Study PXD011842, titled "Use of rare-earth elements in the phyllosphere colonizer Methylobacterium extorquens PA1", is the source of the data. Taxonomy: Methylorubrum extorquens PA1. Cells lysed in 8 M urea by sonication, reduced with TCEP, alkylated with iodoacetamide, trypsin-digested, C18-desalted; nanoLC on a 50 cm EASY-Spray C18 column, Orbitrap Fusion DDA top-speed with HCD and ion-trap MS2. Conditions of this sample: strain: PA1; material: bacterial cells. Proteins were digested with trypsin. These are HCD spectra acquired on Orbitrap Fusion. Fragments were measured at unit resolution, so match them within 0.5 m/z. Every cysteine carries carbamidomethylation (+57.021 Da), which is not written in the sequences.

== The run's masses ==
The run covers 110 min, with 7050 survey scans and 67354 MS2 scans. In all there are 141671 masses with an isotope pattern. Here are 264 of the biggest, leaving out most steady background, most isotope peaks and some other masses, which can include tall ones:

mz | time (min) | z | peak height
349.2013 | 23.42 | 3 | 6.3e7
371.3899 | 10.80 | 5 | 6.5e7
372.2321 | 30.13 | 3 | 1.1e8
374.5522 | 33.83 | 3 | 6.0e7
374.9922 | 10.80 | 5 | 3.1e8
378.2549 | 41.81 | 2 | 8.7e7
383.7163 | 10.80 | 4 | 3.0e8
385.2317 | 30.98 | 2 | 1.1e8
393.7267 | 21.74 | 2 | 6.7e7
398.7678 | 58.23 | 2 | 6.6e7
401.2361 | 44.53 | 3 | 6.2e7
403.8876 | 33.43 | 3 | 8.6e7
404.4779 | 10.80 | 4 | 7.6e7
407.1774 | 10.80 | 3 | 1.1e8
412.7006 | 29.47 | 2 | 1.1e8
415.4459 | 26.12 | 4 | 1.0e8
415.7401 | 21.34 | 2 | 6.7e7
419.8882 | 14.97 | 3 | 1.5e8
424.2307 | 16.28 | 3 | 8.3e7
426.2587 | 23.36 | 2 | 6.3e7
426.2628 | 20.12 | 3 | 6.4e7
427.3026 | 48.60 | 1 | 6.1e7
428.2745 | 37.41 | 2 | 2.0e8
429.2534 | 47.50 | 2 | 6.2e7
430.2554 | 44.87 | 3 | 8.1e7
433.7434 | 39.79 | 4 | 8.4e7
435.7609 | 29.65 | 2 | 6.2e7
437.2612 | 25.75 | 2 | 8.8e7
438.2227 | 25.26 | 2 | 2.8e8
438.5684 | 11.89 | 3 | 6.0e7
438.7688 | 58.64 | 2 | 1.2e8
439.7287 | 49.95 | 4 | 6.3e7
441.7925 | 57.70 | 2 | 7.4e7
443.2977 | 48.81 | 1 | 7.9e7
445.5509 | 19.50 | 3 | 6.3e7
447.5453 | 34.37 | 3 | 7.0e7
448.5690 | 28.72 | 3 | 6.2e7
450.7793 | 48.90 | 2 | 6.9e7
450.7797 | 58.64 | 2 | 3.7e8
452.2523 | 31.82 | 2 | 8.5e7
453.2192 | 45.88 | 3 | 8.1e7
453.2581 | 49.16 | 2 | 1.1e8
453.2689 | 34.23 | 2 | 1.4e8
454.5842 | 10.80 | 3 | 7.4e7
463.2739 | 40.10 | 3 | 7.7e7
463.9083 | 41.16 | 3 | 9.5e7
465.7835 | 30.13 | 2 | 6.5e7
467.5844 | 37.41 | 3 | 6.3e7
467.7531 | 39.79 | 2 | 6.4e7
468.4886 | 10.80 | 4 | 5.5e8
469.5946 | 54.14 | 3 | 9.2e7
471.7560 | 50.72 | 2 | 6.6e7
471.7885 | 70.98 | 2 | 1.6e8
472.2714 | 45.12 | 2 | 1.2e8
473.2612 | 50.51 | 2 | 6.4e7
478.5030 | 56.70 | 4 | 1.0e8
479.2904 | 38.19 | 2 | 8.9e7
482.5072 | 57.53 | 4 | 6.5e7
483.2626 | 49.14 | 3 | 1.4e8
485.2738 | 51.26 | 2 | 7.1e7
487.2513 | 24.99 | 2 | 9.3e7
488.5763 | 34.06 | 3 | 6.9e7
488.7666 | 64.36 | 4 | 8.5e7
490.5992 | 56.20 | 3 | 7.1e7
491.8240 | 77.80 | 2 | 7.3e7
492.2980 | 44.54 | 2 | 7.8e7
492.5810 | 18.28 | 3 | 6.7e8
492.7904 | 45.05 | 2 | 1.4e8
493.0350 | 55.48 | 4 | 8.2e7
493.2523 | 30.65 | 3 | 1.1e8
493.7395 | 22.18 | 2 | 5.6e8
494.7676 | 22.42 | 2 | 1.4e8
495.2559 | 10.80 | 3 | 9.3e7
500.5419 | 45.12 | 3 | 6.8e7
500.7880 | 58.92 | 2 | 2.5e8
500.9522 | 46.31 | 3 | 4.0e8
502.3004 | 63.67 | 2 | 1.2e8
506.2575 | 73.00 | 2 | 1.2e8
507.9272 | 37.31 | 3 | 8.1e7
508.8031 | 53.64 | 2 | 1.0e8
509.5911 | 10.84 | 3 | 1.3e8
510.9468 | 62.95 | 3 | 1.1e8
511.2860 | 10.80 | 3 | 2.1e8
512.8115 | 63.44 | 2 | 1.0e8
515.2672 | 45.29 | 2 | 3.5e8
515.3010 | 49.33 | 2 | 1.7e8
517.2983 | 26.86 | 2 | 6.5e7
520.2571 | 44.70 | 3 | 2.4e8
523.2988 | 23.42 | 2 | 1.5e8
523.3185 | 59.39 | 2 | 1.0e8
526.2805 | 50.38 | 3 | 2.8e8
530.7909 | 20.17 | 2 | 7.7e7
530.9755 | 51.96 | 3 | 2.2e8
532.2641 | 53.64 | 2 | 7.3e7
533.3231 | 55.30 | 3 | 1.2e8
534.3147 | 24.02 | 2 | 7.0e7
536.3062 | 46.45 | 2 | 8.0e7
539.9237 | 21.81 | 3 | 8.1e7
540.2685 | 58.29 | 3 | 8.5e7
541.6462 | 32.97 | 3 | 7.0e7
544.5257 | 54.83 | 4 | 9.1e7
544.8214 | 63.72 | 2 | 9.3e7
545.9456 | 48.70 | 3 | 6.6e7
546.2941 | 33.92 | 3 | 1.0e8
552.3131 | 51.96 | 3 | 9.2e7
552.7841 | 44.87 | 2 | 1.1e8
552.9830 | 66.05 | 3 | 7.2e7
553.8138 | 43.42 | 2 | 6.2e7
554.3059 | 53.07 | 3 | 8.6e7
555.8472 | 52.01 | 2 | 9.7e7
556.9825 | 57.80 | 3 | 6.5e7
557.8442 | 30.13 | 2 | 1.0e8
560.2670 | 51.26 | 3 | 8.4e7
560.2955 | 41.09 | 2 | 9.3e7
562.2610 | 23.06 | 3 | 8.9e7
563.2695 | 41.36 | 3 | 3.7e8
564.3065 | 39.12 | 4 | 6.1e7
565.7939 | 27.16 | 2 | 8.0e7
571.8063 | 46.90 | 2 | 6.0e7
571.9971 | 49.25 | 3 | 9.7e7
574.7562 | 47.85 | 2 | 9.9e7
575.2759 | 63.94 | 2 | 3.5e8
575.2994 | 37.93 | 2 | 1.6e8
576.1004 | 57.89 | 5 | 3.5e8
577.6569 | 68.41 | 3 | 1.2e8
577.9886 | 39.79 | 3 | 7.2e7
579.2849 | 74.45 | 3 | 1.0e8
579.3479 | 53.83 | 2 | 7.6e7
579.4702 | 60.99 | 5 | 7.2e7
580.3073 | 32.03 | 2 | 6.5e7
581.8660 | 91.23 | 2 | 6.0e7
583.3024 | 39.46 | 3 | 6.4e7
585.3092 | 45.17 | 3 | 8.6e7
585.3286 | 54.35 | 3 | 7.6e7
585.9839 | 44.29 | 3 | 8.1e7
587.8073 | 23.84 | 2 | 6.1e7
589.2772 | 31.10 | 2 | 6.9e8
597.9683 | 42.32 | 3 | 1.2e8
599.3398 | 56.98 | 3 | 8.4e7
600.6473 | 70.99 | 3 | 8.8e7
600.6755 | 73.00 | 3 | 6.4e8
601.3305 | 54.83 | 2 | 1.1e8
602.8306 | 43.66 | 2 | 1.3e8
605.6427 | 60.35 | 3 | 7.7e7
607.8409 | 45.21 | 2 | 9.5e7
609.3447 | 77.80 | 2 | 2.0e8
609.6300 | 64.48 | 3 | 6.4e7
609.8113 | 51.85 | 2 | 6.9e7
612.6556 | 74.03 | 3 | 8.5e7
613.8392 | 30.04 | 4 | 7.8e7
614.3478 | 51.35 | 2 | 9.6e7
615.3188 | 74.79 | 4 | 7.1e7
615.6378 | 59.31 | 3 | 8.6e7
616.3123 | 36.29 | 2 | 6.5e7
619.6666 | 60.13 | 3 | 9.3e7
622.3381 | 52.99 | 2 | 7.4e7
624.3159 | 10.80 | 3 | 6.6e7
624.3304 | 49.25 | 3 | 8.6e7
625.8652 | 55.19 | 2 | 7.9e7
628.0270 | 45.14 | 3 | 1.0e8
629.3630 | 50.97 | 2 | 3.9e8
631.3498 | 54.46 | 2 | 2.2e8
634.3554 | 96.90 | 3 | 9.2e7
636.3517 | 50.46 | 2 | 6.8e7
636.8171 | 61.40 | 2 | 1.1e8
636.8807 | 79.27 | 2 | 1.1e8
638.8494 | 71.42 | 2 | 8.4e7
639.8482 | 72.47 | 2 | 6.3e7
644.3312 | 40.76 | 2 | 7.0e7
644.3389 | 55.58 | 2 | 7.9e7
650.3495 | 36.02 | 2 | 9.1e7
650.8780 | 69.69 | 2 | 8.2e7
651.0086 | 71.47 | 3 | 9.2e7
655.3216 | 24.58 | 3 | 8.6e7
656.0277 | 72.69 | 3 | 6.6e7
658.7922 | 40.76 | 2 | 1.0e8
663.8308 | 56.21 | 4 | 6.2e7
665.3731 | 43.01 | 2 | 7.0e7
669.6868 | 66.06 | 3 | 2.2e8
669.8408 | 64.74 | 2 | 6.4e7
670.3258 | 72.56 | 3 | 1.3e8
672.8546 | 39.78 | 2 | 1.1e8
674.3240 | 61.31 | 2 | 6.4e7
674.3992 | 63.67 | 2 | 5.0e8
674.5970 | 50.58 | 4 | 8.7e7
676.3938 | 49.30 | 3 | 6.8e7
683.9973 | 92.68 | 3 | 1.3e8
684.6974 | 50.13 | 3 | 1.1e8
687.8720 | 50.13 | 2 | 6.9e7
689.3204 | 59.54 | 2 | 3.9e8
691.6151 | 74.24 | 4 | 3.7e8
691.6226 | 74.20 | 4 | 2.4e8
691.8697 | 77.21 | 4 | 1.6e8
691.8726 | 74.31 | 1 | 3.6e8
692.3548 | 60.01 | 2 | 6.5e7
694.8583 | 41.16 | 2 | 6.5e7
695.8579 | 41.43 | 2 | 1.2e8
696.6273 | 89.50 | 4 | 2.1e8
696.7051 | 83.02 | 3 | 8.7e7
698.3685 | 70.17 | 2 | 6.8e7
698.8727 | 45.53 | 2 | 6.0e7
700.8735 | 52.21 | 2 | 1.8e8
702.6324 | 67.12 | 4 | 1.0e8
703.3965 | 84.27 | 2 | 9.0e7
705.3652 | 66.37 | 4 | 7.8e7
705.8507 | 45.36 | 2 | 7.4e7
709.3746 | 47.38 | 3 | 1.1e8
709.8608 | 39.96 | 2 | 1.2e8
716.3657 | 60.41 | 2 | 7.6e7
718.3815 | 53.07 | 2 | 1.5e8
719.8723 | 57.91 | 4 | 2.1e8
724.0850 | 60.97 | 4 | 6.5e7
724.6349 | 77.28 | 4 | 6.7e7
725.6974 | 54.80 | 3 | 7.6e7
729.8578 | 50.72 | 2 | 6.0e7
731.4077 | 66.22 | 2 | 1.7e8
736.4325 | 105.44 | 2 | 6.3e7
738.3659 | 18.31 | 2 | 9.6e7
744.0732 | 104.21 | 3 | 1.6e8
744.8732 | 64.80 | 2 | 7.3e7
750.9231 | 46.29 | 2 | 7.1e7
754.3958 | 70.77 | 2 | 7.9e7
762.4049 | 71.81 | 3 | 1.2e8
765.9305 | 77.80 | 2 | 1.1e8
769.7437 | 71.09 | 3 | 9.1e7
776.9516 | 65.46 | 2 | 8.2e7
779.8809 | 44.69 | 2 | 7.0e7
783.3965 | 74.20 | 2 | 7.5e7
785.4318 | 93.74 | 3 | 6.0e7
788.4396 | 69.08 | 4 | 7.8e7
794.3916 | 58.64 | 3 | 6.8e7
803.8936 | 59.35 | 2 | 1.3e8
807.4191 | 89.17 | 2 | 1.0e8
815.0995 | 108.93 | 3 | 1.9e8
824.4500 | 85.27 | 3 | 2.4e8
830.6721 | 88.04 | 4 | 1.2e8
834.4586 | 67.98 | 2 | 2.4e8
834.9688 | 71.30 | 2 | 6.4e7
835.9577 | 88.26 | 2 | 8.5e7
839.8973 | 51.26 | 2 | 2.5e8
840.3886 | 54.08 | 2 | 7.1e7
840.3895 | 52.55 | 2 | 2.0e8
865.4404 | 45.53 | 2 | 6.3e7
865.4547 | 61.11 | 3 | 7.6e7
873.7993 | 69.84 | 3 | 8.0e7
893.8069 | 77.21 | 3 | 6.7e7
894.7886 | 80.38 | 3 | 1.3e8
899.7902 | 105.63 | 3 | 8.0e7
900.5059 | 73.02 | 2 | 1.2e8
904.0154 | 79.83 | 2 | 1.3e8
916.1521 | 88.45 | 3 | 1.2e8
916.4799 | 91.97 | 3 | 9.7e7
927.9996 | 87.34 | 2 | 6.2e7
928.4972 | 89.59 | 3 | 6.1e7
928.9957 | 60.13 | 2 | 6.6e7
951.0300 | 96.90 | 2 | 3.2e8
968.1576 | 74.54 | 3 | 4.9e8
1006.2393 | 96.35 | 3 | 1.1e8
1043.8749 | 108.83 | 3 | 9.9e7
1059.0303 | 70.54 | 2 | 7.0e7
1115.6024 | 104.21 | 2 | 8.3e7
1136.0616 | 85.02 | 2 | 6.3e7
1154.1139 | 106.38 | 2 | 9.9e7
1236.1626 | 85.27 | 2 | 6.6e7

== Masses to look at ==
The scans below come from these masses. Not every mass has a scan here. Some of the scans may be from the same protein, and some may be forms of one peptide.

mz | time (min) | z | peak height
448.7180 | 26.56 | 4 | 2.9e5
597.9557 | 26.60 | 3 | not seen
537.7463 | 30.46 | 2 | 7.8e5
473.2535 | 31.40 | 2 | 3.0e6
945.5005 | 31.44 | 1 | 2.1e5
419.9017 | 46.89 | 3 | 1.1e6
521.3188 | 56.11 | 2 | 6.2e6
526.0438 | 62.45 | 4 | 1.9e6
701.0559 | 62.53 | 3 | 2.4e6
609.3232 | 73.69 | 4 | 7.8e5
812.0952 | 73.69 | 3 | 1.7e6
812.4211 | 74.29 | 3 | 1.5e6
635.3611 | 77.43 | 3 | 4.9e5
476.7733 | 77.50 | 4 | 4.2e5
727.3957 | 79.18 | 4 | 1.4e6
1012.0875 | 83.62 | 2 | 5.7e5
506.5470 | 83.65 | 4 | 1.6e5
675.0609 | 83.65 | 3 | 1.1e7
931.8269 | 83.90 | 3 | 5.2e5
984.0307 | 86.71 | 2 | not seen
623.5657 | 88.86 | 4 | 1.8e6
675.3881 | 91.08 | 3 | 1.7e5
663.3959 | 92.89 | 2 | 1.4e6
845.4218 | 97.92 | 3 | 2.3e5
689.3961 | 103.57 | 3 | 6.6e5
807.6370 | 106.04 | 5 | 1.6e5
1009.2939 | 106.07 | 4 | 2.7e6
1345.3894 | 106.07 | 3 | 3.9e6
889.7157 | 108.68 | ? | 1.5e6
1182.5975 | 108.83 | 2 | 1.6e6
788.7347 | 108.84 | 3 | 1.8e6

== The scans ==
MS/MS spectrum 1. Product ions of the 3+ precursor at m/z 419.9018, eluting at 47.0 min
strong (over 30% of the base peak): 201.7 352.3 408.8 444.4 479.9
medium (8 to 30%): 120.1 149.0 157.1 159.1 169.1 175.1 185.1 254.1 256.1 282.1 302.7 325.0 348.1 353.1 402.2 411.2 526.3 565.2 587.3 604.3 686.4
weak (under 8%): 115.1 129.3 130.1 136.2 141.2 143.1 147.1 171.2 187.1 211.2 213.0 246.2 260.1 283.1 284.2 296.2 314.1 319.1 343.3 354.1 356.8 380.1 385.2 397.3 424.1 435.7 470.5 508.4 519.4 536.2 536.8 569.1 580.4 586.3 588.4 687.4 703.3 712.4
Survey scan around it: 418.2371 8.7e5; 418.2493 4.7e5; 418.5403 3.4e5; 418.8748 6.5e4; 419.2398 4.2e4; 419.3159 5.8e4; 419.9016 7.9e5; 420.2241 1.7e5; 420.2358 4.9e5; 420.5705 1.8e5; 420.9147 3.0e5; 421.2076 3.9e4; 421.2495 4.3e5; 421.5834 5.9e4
Peaks accounted for:
mz,ion
175.1,y1 +R
402.2,y3 +AR
201.7,y3²⁺
604.3,y5 +SD
302.7,y5²⁺
703.3,y6 +V
352.3,y6²⁺
408.8,y7²⁺ +L
444.4,y8²⁺ +A
479.9,y9²⁺ +A
565.2,y11²⁺ +GL
187.1,b2 +EG
587.3,y5-NH3
169.1,b2-H2O
282.1,b3-H2O
159.1,a2
588.4,y5-NH3 iso1
Candidate sequences:
1. EGLAALVSDARR [99%]
Protein: SDR family oxidoreductase (KEC54_13385, A0AAX3WM22, Methylorubrum extorquens)

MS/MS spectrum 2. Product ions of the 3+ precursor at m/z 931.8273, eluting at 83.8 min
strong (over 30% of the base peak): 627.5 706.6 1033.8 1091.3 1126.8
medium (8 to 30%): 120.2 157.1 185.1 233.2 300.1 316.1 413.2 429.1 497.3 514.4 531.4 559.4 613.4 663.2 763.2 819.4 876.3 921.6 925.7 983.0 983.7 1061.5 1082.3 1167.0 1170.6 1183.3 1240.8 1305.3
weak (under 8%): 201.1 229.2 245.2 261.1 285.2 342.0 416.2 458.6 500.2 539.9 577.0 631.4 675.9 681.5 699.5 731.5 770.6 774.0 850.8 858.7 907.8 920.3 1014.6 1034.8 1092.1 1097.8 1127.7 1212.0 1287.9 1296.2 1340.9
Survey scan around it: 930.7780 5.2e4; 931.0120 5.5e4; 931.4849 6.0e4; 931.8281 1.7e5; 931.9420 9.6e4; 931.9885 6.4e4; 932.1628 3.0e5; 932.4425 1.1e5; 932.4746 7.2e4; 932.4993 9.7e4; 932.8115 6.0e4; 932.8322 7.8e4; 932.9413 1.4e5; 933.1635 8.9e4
Peaks accounted for:
mz,ion
559.4,y5
731.5,y7 +GD
627.5,y12²⁺
663.2,y13²⁺ +A
706.6,y14²⁺ +S
763.2,y15²⁺ +I
876.3,y17²⁺ +LL
925.7,y18²⁺ +V
983.0,y19²⁺ +D
1033.8,y20²⁺ +T
1091.3,y21²⁺ +D
1126.8,y22²⁺ +A
1183.3,y23²⁺ +L
1240.8,y24²⁺ +D
1305.3,y25²⁺ +E
1340.9,y26²⁺ +A
185.1,b2 +IA
429.1,b4 +ED
613.4,b6 +LA
229.2,y2-NH3
1082.3,y21-H2O²⁺
1296.2,y25-H2O²⁺
157.1,a2 or y1-H2O
819.4,y16²⁺ or b16²⁺
Candidate sequences:
1. IAEDLADTDVLLISAPPGRDGDTVLAR [99%]
Protein: SDR family oxidoreductase (KEC54_13385, A0AAX3WM22, Methylorubrum extorquens)

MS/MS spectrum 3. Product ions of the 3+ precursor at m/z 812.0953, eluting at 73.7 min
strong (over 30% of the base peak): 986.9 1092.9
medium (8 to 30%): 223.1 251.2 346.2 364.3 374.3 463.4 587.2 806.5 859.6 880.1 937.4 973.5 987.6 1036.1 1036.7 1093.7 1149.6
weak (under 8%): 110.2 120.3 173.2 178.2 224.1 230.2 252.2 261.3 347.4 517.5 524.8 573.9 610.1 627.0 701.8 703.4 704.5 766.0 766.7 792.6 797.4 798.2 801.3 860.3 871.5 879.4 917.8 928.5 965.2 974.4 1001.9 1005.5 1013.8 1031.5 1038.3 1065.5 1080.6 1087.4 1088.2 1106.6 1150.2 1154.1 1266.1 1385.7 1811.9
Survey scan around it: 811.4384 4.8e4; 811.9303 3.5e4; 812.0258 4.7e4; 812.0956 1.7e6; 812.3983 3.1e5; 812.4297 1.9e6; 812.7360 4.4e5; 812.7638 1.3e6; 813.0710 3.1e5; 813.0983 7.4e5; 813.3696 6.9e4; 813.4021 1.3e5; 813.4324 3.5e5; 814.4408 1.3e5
Peaks accounted for:
mz,ion
374.3,y3 +QAR
703.4,y6 +TLD
587.2,y10²⁺
701.8,y12²⁺ +ND
766.0,y13²⁺ +E
879.4,y15²⁺ +QV
937.4,y16²⁺ +D
986.9,y17²⁺ +V
1036.1,y18²⁺ +V
1092.9,y19²⁺ +L
1149.6,y20²⁺ +L
251.2,b2 +HL
364.3,b3 +L
463.4,b4 +V
517.5,b9²⁺
973.5,b17²⁺
1031.5,b18²⁺ +D
346.2,b3-H2O
223.1,a2
Candidate sequences:
1. HLLVVDQVENDAREITLDQAR [99%]
Protein: Transcription termination/antitermination protein NusA (nusA, A0A2N9AQV6, Methylorubrum extorquens)

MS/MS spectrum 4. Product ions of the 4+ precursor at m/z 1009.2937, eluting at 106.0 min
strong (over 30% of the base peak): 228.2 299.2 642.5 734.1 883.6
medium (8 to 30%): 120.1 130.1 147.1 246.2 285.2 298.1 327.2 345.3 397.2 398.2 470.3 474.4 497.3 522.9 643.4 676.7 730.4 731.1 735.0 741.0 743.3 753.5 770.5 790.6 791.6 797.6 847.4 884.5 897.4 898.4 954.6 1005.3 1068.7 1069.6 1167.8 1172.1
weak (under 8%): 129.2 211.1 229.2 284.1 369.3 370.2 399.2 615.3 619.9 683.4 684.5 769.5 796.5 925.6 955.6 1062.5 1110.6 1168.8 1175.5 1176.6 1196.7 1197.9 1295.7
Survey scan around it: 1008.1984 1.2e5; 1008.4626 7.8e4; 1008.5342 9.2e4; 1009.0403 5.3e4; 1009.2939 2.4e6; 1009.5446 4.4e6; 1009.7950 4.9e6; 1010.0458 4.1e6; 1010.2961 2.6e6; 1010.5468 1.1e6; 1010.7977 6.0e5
Peaks accounted for:
mz,ion
147.1,y1 +K
246.2,y2 +V
345.3,y3 +V
474.4,y4 +E
642.5,y6 +PA
770.5,y7 +Q
883.6,y8 +L
954.6,y9 +A
1068.7,y10 +N
1167.8,y11 +V
1172.1,y21²⁺
228.2,b2 +VQ
299.2,b3 +A
398.2,b4 +V
497.3,b5 +V
683.4,b7 +GE
796.5,b8 +L
1110.6,b11 +QGE
619.9,b12²⁺ +K
676.7,b13²⁺ +I
734.1,b14²⁺ +D
790.6,b15²⁺ +I
847.4,b16²⁺ +I
129.2,y1-H2O
130.1,y1-NH3
327.2,y3-H2O
753.5,y7-NH3
211.1,b2-NH3
370.2,a4
120.1,imm. F
399.2,b4 iso1
643.4,y6 iso1
884.5,y8 iso1
955.6,y9 iso1
1069.6,y10 iso1
1168.8,y11 iso1
Candidate sequences:
1. VQAVVGELQGEKIDIIPWSEDQATFIVNALQPAEVVK [99%]
Protein: Transcription termination/antitermination protein NusA (nusA, A0A2N9AQV6, Methylorubrum extorquens)

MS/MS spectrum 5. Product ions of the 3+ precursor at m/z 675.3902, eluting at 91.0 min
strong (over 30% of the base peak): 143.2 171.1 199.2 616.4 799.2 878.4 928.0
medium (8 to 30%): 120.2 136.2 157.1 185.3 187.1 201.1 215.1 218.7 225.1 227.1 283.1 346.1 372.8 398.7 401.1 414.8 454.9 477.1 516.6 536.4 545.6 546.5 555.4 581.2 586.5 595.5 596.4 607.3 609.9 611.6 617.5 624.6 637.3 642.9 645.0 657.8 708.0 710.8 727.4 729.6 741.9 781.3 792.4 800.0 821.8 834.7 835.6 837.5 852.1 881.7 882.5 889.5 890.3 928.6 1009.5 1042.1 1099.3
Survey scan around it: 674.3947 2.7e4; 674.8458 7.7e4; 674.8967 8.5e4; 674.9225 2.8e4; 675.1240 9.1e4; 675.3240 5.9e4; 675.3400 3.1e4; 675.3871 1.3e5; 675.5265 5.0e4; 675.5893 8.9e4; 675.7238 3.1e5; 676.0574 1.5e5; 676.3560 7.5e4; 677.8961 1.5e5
Peaks accounted for:
mz,ion
545.6,y5
616.4,y6 +A
729.6,y7 +I
607.3,y11²⁺
741.9,y13²⁺ +RL
799.2,y14²⁺ +N
834.7,y15²⁺ +A
878.4,y16²⁺ +S
928.0,y17²⁺ +V
171.1,b2 +AV
157.1,y1-H2O
143.2,a2
617.5,y6 iso1
Candidate sequences:
1. AVVSANRLELLQ[+0.9840]IAEAVAR [45%]
2. AVVSAN[+0.9840]RLELLQIAEAVAR [40%]
Protein: Transcription termination/antitermination protein NusA (nusA, A0A2N9AQV6, Methylorubrum extorquens)

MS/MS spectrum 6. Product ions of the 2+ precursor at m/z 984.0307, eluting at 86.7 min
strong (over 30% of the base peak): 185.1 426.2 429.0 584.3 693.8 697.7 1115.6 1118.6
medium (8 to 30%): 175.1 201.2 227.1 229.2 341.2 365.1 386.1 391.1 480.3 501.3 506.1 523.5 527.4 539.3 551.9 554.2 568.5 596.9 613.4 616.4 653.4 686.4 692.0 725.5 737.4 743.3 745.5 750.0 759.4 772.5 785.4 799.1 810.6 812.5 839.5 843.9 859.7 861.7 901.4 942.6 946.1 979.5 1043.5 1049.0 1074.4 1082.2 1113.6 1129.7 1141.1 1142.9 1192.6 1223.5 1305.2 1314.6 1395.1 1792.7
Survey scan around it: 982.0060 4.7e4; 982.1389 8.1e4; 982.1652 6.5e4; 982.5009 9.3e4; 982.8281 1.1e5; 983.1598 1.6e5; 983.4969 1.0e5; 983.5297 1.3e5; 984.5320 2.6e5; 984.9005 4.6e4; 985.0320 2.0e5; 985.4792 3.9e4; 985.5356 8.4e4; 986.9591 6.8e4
Peaks accounted for:
mz,ion
175.1,y1 +R
426.2,y4 +PPG
584.3,y6 +SA
697.7,y7 +I
810.6,y8 +L
185.1,b2 +IA
429.0,b4 +ED
613.4,b6 +LA
1043.5,b10
480.3,y5-NH3
Candidate sequences:
1. IAEDLADTDVLLISAPPGR selected as M+1 [99%]
Protein: SDR family oxidoreductase (KEC54_13385, A0AAX3WM22, Methylorubrum extorquens)

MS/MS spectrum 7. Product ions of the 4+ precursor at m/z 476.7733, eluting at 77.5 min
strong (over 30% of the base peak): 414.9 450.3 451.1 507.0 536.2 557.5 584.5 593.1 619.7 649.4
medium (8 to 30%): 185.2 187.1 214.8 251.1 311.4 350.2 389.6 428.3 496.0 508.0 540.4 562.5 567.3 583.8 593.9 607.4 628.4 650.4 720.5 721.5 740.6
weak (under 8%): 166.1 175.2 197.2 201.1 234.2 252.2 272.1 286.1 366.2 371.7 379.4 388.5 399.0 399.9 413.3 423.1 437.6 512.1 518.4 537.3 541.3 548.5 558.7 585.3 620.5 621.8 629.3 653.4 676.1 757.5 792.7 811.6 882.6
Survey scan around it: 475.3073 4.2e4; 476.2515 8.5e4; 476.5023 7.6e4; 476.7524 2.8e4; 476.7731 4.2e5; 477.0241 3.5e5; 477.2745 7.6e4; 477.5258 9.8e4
Peaks accounted for:
mz,ion
175.2,y1 +R
272.1,y2 +P
428.3,y3 +R
214.8,y3²⁺
757.5,y6 +SIE
414.9,y7²⁺ +A
450.3,y8²⁺ +A
507.0,y9²⁺ +L
593.1,y11²⁺ +AT
628.4,y12²⁺ +A
251.1,b2 +IH
350.2,b3 +V
536.2,b5 +AD
649.4,b6 +I
720.5,b7 +A
540.4,y4-NH3
653.4,y5-NH3
583.8,y11-H2O²⁺
518.4,b5-H2O
557.5,y10²⁺ or y4
537.3,b5 iso1
Candidate sequences:
1. IHVADIAATLAASIERPR [99%]
Protein: SDR family oxidoreductase (KEC54_13385, A0AAX3WM22, Methylorubrum extorquens)

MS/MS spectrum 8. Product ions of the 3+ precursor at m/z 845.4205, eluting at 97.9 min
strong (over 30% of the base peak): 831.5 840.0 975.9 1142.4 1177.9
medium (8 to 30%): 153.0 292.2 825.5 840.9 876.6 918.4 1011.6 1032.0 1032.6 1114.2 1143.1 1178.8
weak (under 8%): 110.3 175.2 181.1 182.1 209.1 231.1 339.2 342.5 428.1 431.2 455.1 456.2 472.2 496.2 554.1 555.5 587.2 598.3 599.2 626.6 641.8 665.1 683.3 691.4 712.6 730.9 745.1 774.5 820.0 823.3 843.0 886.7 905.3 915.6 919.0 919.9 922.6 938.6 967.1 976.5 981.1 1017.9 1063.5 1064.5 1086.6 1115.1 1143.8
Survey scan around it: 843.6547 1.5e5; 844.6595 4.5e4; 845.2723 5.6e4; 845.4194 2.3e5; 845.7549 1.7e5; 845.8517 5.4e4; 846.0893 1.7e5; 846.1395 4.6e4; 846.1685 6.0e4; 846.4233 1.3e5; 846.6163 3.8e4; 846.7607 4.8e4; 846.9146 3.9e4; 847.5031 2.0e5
Peaks accounted for: nothing assigned
Candidate sequences: unknown

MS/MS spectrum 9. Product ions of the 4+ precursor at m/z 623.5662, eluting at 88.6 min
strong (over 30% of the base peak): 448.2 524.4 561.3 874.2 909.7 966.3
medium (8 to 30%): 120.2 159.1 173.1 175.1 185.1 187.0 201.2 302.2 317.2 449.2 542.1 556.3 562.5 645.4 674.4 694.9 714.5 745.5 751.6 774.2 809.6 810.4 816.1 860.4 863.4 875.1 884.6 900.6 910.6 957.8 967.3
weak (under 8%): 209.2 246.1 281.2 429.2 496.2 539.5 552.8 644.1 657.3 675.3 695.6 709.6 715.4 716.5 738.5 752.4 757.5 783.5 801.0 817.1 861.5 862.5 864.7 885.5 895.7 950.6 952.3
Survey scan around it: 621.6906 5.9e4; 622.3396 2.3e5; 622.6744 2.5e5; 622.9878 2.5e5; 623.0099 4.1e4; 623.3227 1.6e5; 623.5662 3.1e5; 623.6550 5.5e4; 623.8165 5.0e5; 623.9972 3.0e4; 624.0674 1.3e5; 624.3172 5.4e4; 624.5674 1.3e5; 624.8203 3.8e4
Peaks accounted for:
mz,ion
175.1,y1 +R
246.1,y2 +A
317.2,y3 +A
159.1,y3²⁺
448.2,y4 +M
561.3,y5 +I
281.2,y5²⁺
674.4,y6 +L
745.5,y7 +A
694.9,y13²⁺
751.6,y14²⁺ +L
816.1,y15²⁺ +E
209.2,b2 +HA
429.2,b4 +GY
542.1,b5 +L
657.3,b6 +D
714.5,b7 +G
709.6,b13²⁺
774.2,b14²⁺ +E
809.6,b15²⁺ +A
874.2,b16²⁺ +E
909.7,b17²⁺ +A
966.3,b18²⁺ +L
900.6,b17-H2O²⁺
120.2,imm. F
449.2,y4 iso1
562.5,y5 iso1
675.3,y6 iso1
715.4,b7 iso1
Candidate sequences:
1. HAGYLDGFELSRAEAEALIMAAR [99%]
Protein: Transcription termination/antitermination protein NusA (nusA, A0A2N9AQV6, Methylorubrum extorquens)

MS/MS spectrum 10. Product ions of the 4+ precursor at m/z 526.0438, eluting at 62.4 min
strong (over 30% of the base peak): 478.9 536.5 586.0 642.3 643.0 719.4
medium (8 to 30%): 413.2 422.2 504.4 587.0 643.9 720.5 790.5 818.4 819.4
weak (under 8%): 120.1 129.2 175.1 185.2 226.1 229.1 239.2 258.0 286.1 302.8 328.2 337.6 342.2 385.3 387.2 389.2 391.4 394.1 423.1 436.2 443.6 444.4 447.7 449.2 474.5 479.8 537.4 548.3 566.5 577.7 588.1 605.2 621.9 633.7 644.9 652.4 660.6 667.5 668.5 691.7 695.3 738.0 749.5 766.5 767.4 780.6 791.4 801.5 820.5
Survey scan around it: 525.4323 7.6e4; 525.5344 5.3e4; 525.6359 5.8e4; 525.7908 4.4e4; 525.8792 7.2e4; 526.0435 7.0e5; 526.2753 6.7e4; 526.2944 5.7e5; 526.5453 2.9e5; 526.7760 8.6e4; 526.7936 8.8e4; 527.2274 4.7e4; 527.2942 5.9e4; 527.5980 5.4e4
Peaks accounted for:
mz,ion
175.1,y1 +R
387.2,y3 +IV
422.2,y8²⁺
478.9,y9²⁺ +L
536.5,y10²⁺ +D
586.0,y11²⁺ +V
642.3,y12²⁺ +I
385.3,b3 +RVE
548.3,b4 +Y
605.2,b5 +G
719.4,b6 +N
818.4,b7 +V
790.5,a7
720.5,b6 iso1
819.4,b7 iso1
Candidate sequences:
1. RVEYGNVIVDLGRGEGIVR [99%]
Protein: Transcription termination/antitermination protein NusA (nusA, A0A2N9AQV6, Methylorubrum extorquens)

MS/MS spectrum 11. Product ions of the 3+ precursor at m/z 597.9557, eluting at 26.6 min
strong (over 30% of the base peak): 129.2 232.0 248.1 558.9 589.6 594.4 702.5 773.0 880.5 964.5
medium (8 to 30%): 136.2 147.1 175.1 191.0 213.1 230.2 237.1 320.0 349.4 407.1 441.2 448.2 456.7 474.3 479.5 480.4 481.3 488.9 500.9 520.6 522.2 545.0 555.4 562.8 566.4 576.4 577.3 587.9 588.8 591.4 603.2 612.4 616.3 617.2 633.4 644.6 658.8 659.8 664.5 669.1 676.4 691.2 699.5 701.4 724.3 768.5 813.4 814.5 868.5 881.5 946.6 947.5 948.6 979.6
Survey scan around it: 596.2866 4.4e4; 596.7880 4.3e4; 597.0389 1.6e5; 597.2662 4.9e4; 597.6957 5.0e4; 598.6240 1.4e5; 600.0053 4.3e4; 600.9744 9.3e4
Peaks accounted for:
mz,ion
147.1,y1 +K
248.1,y2 +T
676.4,y6
813.4,y7 +H
880.5,b8
441.2,b8²⁺
558.9,b10²⁺ +VH
594.4,b11²⁺ +A
658.8,b12²⁺ +E
773.0,b14²⁺ +ID
230.2,y2-H2O
814.5,b15-H2O²⁺
136.2,imm. Y
881.5,b8 iso1
Candidate sequences:
1. SRYGAETDVHAEIDTK [99%]
Protein: Transcription termination/antitermination protein NusA (nusA, A0A2N9AQV6, Methylorubrum extorquens)

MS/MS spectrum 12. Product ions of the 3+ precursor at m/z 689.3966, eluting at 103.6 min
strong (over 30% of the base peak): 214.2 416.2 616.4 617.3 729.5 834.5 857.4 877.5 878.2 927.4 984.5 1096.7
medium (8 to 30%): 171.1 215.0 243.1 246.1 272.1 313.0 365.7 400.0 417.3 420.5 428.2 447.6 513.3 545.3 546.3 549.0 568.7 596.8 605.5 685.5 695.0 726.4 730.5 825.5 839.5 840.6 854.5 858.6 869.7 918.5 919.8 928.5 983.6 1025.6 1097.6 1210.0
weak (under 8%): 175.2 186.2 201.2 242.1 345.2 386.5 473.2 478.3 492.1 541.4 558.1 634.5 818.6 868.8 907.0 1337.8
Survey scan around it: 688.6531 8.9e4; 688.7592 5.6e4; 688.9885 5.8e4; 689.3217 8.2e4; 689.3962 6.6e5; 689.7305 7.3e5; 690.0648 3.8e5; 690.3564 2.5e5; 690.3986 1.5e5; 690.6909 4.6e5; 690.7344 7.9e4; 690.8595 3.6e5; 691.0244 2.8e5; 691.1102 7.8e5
Peaks accounted for:
mz,ion
175.2,y1 +R
246.1,y2 +A
345.2,y3 +V
416.2,y4 +A
545.3,y5 +E
616.4,y6 +A
729.5,y7 +I
857.4,y8 +Q
877.5,y16²⁺
927.4,y17²⁺ +V
214.2,b2 +[+43.0058]-AV
313.0,b3 +V
854.5,b8
428.2,b8²⁺
983.6,b9 +E
492.1,b9²⁺
1096.7,b10 +L
549.0,b10²⁺
605.5,b11²⁺ +L
1337.8,b12 +Q
726.4,b13²⁺ +I
839.5,y8-H2O
840.6,y8-NH3
868.8,y16-H2O²⁺
186.2,a2
596.8,b11-NH3²⁺ or b11-H2O²⁺
417.3,y4 iso1
617.3,y6 iso1
730.5,y7 iso1
858.6,y8 iso1
1097.6,b10 iso1
Candidate sequences:
1. [+43.0058]-AVVSANRLELLQIAEAVAR [80%]
Protein: Transcription termination/antitermination protein NusA (nusA, A0A2N9AQV6, Methylorubrum extorquens), if the peptide is right

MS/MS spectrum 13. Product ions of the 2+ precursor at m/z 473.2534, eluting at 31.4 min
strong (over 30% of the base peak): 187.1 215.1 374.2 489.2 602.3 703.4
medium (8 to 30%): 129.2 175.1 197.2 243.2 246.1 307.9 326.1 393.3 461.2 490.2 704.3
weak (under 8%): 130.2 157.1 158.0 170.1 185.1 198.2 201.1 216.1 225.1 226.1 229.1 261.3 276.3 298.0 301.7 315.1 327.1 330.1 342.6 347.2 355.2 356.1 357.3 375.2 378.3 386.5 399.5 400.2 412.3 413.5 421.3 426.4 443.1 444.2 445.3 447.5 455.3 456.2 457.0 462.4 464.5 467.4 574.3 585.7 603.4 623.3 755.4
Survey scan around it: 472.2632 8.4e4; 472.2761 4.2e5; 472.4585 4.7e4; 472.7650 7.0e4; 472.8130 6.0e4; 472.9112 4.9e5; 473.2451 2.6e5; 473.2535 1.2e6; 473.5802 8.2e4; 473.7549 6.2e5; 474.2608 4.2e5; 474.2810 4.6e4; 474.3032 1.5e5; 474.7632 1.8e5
Peaks accounted for:
mz,ion
175.1,y1 +R
246.1,y2 +A
374.2,y3 +Q
489.2,y4 +D
602.3,y5 +L
703.4,y6 +T
243.2,b2 +EI
157.1,y1-H2O
229.1,y2-NH3
225.1,b2-H2O
326.1,b3-H2O
215.1,a2
375.2,y3 iso1
490.2,y4 iso1
603.4,y5 iso1
704.3,y6 iso1
Candidate sequences:
1. EITLDQAR [99%]
Protein: Transcription termination/antitermination protein NusA (nusA, A0A2N9AQV6, Methylorubrum extorquens)

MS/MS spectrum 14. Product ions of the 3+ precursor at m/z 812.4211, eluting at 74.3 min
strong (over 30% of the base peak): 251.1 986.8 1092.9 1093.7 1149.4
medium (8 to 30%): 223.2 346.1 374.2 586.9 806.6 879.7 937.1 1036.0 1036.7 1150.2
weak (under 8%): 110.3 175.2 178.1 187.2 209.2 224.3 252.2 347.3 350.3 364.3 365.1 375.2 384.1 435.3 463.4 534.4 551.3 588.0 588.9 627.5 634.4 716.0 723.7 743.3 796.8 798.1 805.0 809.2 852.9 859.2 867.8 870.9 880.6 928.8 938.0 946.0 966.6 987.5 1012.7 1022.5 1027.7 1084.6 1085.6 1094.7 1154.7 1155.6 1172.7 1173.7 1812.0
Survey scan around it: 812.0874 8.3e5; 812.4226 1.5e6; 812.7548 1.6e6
Against scan 3, this peptide measures about 0.98 Da heavier. Shared peaks include scan 3's b4, y3, y10²⁺, y15²⁺, y16²⁺, y17²⁺, y19²⁺ and y20²⁺.
Peaks accounted for:
mz,ion
175.2,y1 +R
374.2,y3 +QA
551.3,y9²⁺
1172.7,y10 +A
586.9,y10²⁺
879.7,y15²⁺
937.1,y16²⁺ +D
986.8,y17²⁺ +V
1036.7,y18²⁺ +V
1092.9,y19²⁺ +L
1149.4,y20²⁺ +L
251.1,b2 +HL
364.3,b3 +L
463.4,b4 +V
1154.7,y10-H2O
870.9,y15-H2O²⁺
1027.7,y18-H2O²⁺
346.1,b3-H2O
1022.5,b18-H2O²⁺
223.2,a2
375.2,y3 iso1
1155.6,y10-H2O iso1
Candidate sequences:
1. HLLVVDQ[+0.9840]VENDAREITLDQAR [65%]
2. HLLVVDQVEN[+0.9840]DAREITLDQAR [25%]
Protein: Transcription termination/antitermination protein NusA (nusA, A0A2N9AQV6, Methylorubrum extorquens)

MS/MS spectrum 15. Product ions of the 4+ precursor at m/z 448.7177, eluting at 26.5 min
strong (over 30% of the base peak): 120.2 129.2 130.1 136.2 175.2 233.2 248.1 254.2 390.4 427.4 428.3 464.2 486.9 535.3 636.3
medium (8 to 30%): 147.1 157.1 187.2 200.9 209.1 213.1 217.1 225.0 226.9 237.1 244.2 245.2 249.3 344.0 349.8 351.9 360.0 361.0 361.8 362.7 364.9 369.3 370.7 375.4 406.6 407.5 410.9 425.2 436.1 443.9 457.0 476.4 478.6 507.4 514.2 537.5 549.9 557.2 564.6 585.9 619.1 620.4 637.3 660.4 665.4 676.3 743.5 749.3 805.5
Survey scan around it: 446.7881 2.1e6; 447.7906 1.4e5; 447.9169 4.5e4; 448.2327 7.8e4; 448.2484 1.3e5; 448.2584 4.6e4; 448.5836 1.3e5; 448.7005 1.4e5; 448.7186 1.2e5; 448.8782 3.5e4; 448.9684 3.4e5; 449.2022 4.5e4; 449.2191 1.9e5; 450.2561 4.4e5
Same neutral mass as scan 11, at another charge and at about the same time. Shared peaks include that scan's y1, y2 and y6.
Peaks accounted for:
mz,ion
147.1,y1 +K
248.1,y2 +T
476.4,y4 +ID
676.3,y6 +AE
457.0,y8²⁺ +VH
514.2,y9²⁺ +D
244.2,b2 +SR
464.2,b4 +YG
535.3,b5 +A
136.2,imm. Y
Candidate sequences:
1. SRYGAETDVHAEIDTK [99%]
Protein: Transcription termination/antitermination protein NusA (nusA, A0A2N9AQV6, Methylorubrum extorquens)

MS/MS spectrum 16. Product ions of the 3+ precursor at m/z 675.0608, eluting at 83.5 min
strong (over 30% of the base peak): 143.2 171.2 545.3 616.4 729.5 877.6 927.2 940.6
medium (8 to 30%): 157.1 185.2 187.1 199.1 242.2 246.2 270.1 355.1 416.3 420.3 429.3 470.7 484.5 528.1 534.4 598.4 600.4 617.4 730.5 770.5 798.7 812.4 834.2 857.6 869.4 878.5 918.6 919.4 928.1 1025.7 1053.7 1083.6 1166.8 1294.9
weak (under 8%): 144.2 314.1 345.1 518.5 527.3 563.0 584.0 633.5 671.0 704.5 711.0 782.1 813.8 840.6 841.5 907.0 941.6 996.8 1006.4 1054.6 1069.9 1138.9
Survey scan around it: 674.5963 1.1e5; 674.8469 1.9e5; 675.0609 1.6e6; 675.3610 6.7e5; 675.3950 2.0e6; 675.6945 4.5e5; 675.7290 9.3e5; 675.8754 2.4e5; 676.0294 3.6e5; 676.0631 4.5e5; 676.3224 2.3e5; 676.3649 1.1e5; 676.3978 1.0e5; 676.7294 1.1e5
Peaks accounted for:
mz,ion
246.2,y2 +AR
416.3,y4 +AV
545.3,y5 +E
616.4,y6 +A
729.5,y7 +I
857.6,y8 +Q
429.3,y8²⁺
1083.6,y10 +LL
798.7,y14²⁺
834.2,y15²⁺ +A
877.6,y16²⁺ +S
927.2,y17²⁺ +V
171.2,b2 +AV
270.1,b3 +V
940.6,b9
470.7,b9²⁺
1053.7,b10 +L
1166.8,b11 +L
584.0,b11²⁺
1294.9,b12 +Q
704.5,b13²⁺ +I
157.1,y1-H2O
518.5,b10-H2O²⁺
143.2,a2
242.2,a3
617.4,y6 iso1
730.5,y7 iso1
941.6,b9 iso1
1054.6,b10 iso1
Candidate sequences:
1. AVVSANRLELLQIAEAVAR [99%]
Protein: Transcription termination/antitermination protein NusA (nusA, A0A2N9AQV6, Methylorubrum extorquens)

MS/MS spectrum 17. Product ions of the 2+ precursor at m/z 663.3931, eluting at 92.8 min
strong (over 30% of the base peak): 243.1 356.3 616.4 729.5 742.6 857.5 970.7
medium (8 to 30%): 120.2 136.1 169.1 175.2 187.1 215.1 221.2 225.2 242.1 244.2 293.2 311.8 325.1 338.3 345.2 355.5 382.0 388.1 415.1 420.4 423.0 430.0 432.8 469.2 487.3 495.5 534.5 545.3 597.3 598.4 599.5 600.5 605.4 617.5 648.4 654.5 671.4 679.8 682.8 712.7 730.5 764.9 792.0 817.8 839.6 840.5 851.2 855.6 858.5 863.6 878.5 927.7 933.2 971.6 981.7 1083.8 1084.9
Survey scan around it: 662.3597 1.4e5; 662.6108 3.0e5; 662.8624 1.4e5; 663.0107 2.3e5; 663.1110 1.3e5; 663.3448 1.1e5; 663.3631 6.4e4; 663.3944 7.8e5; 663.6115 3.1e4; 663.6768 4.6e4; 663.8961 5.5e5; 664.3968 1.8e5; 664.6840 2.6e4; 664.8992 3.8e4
Compared with scan 16, the neutral mass is about 697.39 Da lighter. The peaks in common include that scan's y5, y6, y7, y8 and y10. Moved by the same mass: that scan's b9 to 243.1 (b2 here), b10 to 356.3 (b3 here), b11 to 469.2 (b4 here), b12 to 597.3 (b5 here).
Peaks accounted for:
mz,ion
175.2,y1 +R
345.2,y3 +VA
545.3,y5 +EA
616.4,y6 +A
729.5,y7 +I
857.5,y8 +Q
970.7,y9 +L
1083.8,y10 +L
243.1,b2 +LE
356.3,b3 +L
469.2,b4 +L
597.3,b5 +Q
981.7,b9
840.5,y8-NH3
225.2,b2-H2O
338.3,b3-H2O
215.1,a2
654.5,parent-H2O²⁺
617.5,y6 iso1
730.5,y7 iso1
858.5,y8 iso1
971.6,y9 iso1
1084.9,y10 iso1
Candidate sequences:
1. LELLQIAEAVAR [99%]
Protein: Transcription termination/antitermination protein NusA (nusA, A0A2N9AQV6, Methylorubrum extorquens)

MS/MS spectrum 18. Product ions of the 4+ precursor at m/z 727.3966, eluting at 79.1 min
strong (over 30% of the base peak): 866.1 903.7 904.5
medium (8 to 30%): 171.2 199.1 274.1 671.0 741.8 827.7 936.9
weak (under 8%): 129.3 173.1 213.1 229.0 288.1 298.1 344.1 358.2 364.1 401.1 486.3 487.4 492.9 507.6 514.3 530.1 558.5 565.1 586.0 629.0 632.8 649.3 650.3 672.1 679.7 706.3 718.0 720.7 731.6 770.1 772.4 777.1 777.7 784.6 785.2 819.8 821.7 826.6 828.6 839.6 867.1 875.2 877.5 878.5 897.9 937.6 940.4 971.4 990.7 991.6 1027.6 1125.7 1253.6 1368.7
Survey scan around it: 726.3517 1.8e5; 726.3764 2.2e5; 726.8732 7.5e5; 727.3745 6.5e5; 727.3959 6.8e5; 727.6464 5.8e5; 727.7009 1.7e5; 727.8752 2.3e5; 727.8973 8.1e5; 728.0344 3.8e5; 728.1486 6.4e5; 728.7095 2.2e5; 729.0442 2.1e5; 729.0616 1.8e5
Peaks accounted for:
mz,ion
772.4,y7
671.0,y12²⁺
720.7,y13²⁺ +V
770.1,y14²⁺ +V
741.8,y20³⁺
827.7,y22³⁺ +EE
866.1,y23³⁺ +D
903.7,y24³⁺ +L
936.9,y25³⁺ +V
199.1,b2 +VV
1027.6,b9
1368.7,b12 +IEV
171.2,a2
Candidate sequences:
1. VVLDEEADRIEVVVPDDQLSLAIGRR [98%]
Protein: Transcription termination/antitermination protein NusA (nusA, A0A2N9AQV6, Methylorubrum extorquens)

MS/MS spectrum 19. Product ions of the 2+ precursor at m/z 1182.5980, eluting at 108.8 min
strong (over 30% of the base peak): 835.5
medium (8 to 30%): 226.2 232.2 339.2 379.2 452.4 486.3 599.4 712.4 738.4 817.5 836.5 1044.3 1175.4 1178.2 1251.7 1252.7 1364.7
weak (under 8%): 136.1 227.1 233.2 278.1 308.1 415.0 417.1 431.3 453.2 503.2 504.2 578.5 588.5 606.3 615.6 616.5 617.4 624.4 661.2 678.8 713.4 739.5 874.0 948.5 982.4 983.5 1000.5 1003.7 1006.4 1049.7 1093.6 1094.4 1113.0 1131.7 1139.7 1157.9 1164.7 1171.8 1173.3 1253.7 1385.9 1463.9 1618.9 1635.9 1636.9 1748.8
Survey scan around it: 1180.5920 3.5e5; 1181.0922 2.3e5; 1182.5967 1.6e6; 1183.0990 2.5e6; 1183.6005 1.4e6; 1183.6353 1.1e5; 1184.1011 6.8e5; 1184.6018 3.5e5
Peaks accounted for:
mz,ion
232.2,y2 +GR
379.2,y3 +F
738.4,y6 +PFD
835.5,y7 +P
948.5,y8 +L
1049.7,y9 +T
1164.7,y10 +D
1251.7,y11 +S
1364.7,y12 +I
1463.9,y13 +V
1635.9,y15 +GD
1748.8,y16 +I
1044.3,y20²⁺
278.1,b2 +YN
503.2,b5 +PGA
616.5,b6 +L
1000.5,b10
624.4,y5-NH3
817.5,y7-H2O
1618.9,y15-NH3
486.3,b5-NH3
599.4,b6-NH3
712.4,b7-NH3
983.5,b10-NH3
588.5,a6
617.4,b6 iso1
713.4,b7-NH3 iso1
739.5,y6 iso1
836.5,y7 iso1
1252.7,y11 iso1
1636.9,y15 iso1
Candidate sequences:
1. YNPGALIGDVISDTLPPFDFGR [99%]
Protein: Transcription termination/antitermination protein NusA (nusA, A0A2N9AQV6, Methylorubrum extorquens)

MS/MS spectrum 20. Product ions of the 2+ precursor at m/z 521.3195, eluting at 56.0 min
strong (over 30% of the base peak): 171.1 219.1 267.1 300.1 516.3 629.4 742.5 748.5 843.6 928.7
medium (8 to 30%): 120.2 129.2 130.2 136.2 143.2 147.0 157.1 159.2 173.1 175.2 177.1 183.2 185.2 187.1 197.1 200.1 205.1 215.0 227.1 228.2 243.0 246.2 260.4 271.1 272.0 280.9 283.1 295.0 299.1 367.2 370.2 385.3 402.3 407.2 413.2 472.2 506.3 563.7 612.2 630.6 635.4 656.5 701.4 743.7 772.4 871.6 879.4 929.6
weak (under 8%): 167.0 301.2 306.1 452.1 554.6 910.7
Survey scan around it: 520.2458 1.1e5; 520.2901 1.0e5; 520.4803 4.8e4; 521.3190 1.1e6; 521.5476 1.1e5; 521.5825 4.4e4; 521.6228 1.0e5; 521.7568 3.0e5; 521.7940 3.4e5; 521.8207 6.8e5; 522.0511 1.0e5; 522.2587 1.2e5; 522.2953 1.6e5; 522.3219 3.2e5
Peaks accounted for:
mz,ion
147.0,y1 +K
246.2,y2 +V
402.3,y4 +GV
516.3,y5 +N
629.4,y6 +L
742.5,y7 +I
871.6,y8 +E
928.7,y9 +G
171.1,b2 +IG
300.1,b3 +E
413.2,b4 +I
129.2,y1-H2O
228.2,y2-H2O
910.7,y9-H2O
143.2,a2
272.0,a3
385.3,a4 or y4-NH3
630.6,y6 iso1
743.7,y7 iso1
929.6,y9 iso1
Candidate sequences:
1. IGEILNGVVK [99%]
Protein: Transcription termination/antitermination protein NusA (nusA, A0A2N9AQV6, Methylorubrum extorquens)

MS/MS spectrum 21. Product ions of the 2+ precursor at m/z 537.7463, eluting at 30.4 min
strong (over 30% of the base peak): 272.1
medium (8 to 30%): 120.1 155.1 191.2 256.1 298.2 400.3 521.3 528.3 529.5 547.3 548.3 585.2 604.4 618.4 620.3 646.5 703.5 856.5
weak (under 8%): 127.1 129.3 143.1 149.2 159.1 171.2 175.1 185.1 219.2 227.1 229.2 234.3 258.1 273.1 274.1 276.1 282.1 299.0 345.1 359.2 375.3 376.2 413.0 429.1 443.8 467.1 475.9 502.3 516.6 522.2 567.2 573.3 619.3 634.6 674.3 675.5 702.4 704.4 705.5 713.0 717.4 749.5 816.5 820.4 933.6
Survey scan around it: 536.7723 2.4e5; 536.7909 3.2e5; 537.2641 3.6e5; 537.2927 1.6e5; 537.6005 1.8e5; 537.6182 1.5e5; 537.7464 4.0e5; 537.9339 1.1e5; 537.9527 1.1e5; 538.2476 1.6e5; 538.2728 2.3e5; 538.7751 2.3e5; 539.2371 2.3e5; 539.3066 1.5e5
Peaks accounted for:
mz,ion
175.1,y1 +R
272.1,y2 +P
702.4,y6
400.3,y7²⁺ +P
856.5,y8 +G
219.2,b2 +AF
276.1,b3 +G
258.1,b3-H2O
191.2,a2
345.1,a4
120.1,imm. F
Candidate sequences:
1. AFGPEADDPR [99%]
Protein: SDR family oxidoreductase (KEC54_13385, A0AAX3WM22, Methylorubrum extorquens)

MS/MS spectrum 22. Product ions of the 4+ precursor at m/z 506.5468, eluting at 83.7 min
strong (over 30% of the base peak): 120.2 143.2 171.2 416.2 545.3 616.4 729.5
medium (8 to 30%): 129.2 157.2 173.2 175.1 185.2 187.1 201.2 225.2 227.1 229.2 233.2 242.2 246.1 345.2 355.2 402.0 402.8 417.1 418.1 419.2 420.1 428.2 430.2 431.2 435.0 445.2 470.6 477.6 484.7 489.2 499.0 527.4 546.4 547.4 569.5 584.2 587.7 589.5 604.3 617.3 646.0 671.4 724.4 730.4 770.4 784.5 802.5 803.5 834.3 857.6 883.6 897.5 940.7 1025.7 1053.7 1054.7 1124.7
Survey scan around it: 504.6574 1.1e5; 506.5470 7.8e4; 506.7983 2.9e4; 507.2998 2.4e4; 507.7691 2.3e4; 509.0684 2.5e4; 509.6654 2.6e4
Same neutral mass as scan 16, in a different charge state and at about the same time. Shared peaks include that scan's b11²⁺, y2, y4, y5, y6, y7, y8 and y15²⁺.
Peaks accounted for:
mz,ion
175.1,y1 +R
246.1,y2 +A
345.2,y3 +V
173.2,y3²⁺
416.2,y4 +A
545.3,y5 +E
616.4,y6 +A
729.5,y7 +I
857.6,y8 +Q
834.3,y15²⁺
171.2,b2 +AV
940.7,b9
1053.7,b10 +L
527.4,b10²⁺
584.2,b11²⁺ +L
157.2,y1-H2O
143.2,a2
242.2,a3
417.1,y4 iso1
546.4,y5 iso1
617.3,y6 iso1
730.4,y7 iso1
1054.7,b10 iso1
Candidate sequences:
1. AVVSANRLELLQIAEAVAR [99%]
Protein: Transcription termination/antitermination protein NusA (nusA, A0A2N9AQV6, Methylorubrum extorquens)

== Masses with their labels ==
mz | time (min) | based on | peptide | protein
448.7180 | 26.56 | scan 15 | SRYGAETDVHAEIDTK | nusA
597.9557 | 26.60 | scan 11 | SRYGAETDVHAEIDTK | nusA
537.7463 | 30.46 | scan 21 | AFGPEADDPR | SDR family oxidoreductase (A0AAX3WM22)
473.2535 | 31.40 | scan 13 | EITLDQAR | nusA
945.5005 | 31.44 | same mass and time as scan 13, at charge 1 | EITLDQAR | nusA
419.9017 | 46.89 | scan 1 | EGLAALVSDARR | SDR family oxidoreductase (A0AAX3WM22)
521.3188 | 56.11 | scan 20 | IGEILNGVVK | nusA
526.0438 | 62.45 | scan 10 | RVEYGNVIVDLGRGEGIVR | nusA
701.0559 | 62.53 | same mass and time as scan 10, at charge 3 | RVEYGNVIVDLGRGEGIVR | nusA
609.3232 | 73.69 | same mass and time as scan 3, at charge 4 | HLLVVDQVENDAREITLDQAR | nusA
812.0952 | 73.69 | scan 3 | HLLVVDQVENDAREITLDQAR | nusA
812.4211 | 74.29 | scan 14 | HLLVVDQ[+0.9840]VENDAREITLDQAR (site uncertain) | nusA
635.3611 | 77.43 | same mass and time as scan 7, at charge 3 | IHVADIAATLAASIERPR | SDR family oxidoreductase (A0AAX3WM22)
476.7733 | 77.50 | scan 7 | IHVADIAATLAASIERPR | SDR family oxidoreductase (A0AAX3WM22)
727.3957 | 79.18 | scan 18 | VVLDEEADRIEVVVPDDQLSLAIGRR | nusA
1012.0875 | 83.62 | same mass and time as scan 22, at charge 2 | AVVSANRLELLQIAEAVAR | nusA
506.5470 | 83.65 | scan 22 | AVVSANRLELLQIAEAVAR | nusA
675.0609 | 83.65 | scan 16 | AVVSANRLELLQIAEAVAR | nusA
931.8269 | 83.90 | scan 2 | IAEDLADTDVLLISAPPGRDGDTVLAR | SDR family oxidoreductase (A0AAX3WM22)
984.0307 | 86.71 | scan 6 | IAEDLADTDVLLISAPPGR selected as M+1 | SDR family oxidoreductase (A0AAX3WM22)
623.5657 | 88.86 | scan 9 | HAGYLDGFELSRAEAEALIMAAR | nusA
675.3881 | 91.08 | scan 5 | AVVSANRLELLQ[+0.9840]IAEAVAR (site uncertain) | nusA
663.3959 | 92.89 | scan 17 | LELLQIAEAVAR | nusA
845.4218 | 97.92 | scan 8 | no label | -
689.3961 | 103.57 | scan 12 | [+43.0058]-AVVSANRLELLQIAEAVAR (uncertain) | nusA, if the peptide is right
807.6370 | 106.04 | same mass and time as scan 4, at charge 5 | VQAVVGELQGEKIDIIPWSEDQATFIVNALQPAEVVK | nusA
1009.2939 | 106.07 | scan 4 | VQAVVGELQGEKIDIIPWSEDQATFIVNALQPAEVVK | nusA
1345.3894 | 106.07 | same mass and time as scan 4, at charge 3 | VQAVVGELQGEKIDIIPWSEDQATFIVNALQPAEVVK | nusA
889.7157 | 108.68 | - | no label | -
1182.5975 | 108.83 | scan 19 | YNPGALIGDVISDTLPPFDFGR | nusA
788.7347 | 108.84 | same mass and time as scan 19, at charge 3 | YNPGALIGDVISDTLPPFDFGR | nusA

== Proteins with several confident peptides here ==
- Scans 1, 2, 6, 7 and 21: 5 peptides of SDR family oxidoreductase (KEC54_13385, A0AAX3WM22, Methylorubrum extorquens). These scans cover residues 49-85, 186-203 and 278-289 of its 289 residues.
- Scans 3, 4, 5, 9, 10, 11, 13, 14, 15, 16, 17, 18, 19, 20 and 22: 11 peptides of Transcription termination/antitermination protein NusA (nusA, A0A2N9AQV6, Methylorubrum extorquens). These scans cover residues 2-20, 43-58, 67-87, 89-110, 140-168, 264-326 and 486-508 of its 545 residues. Scan 12 may belong here too.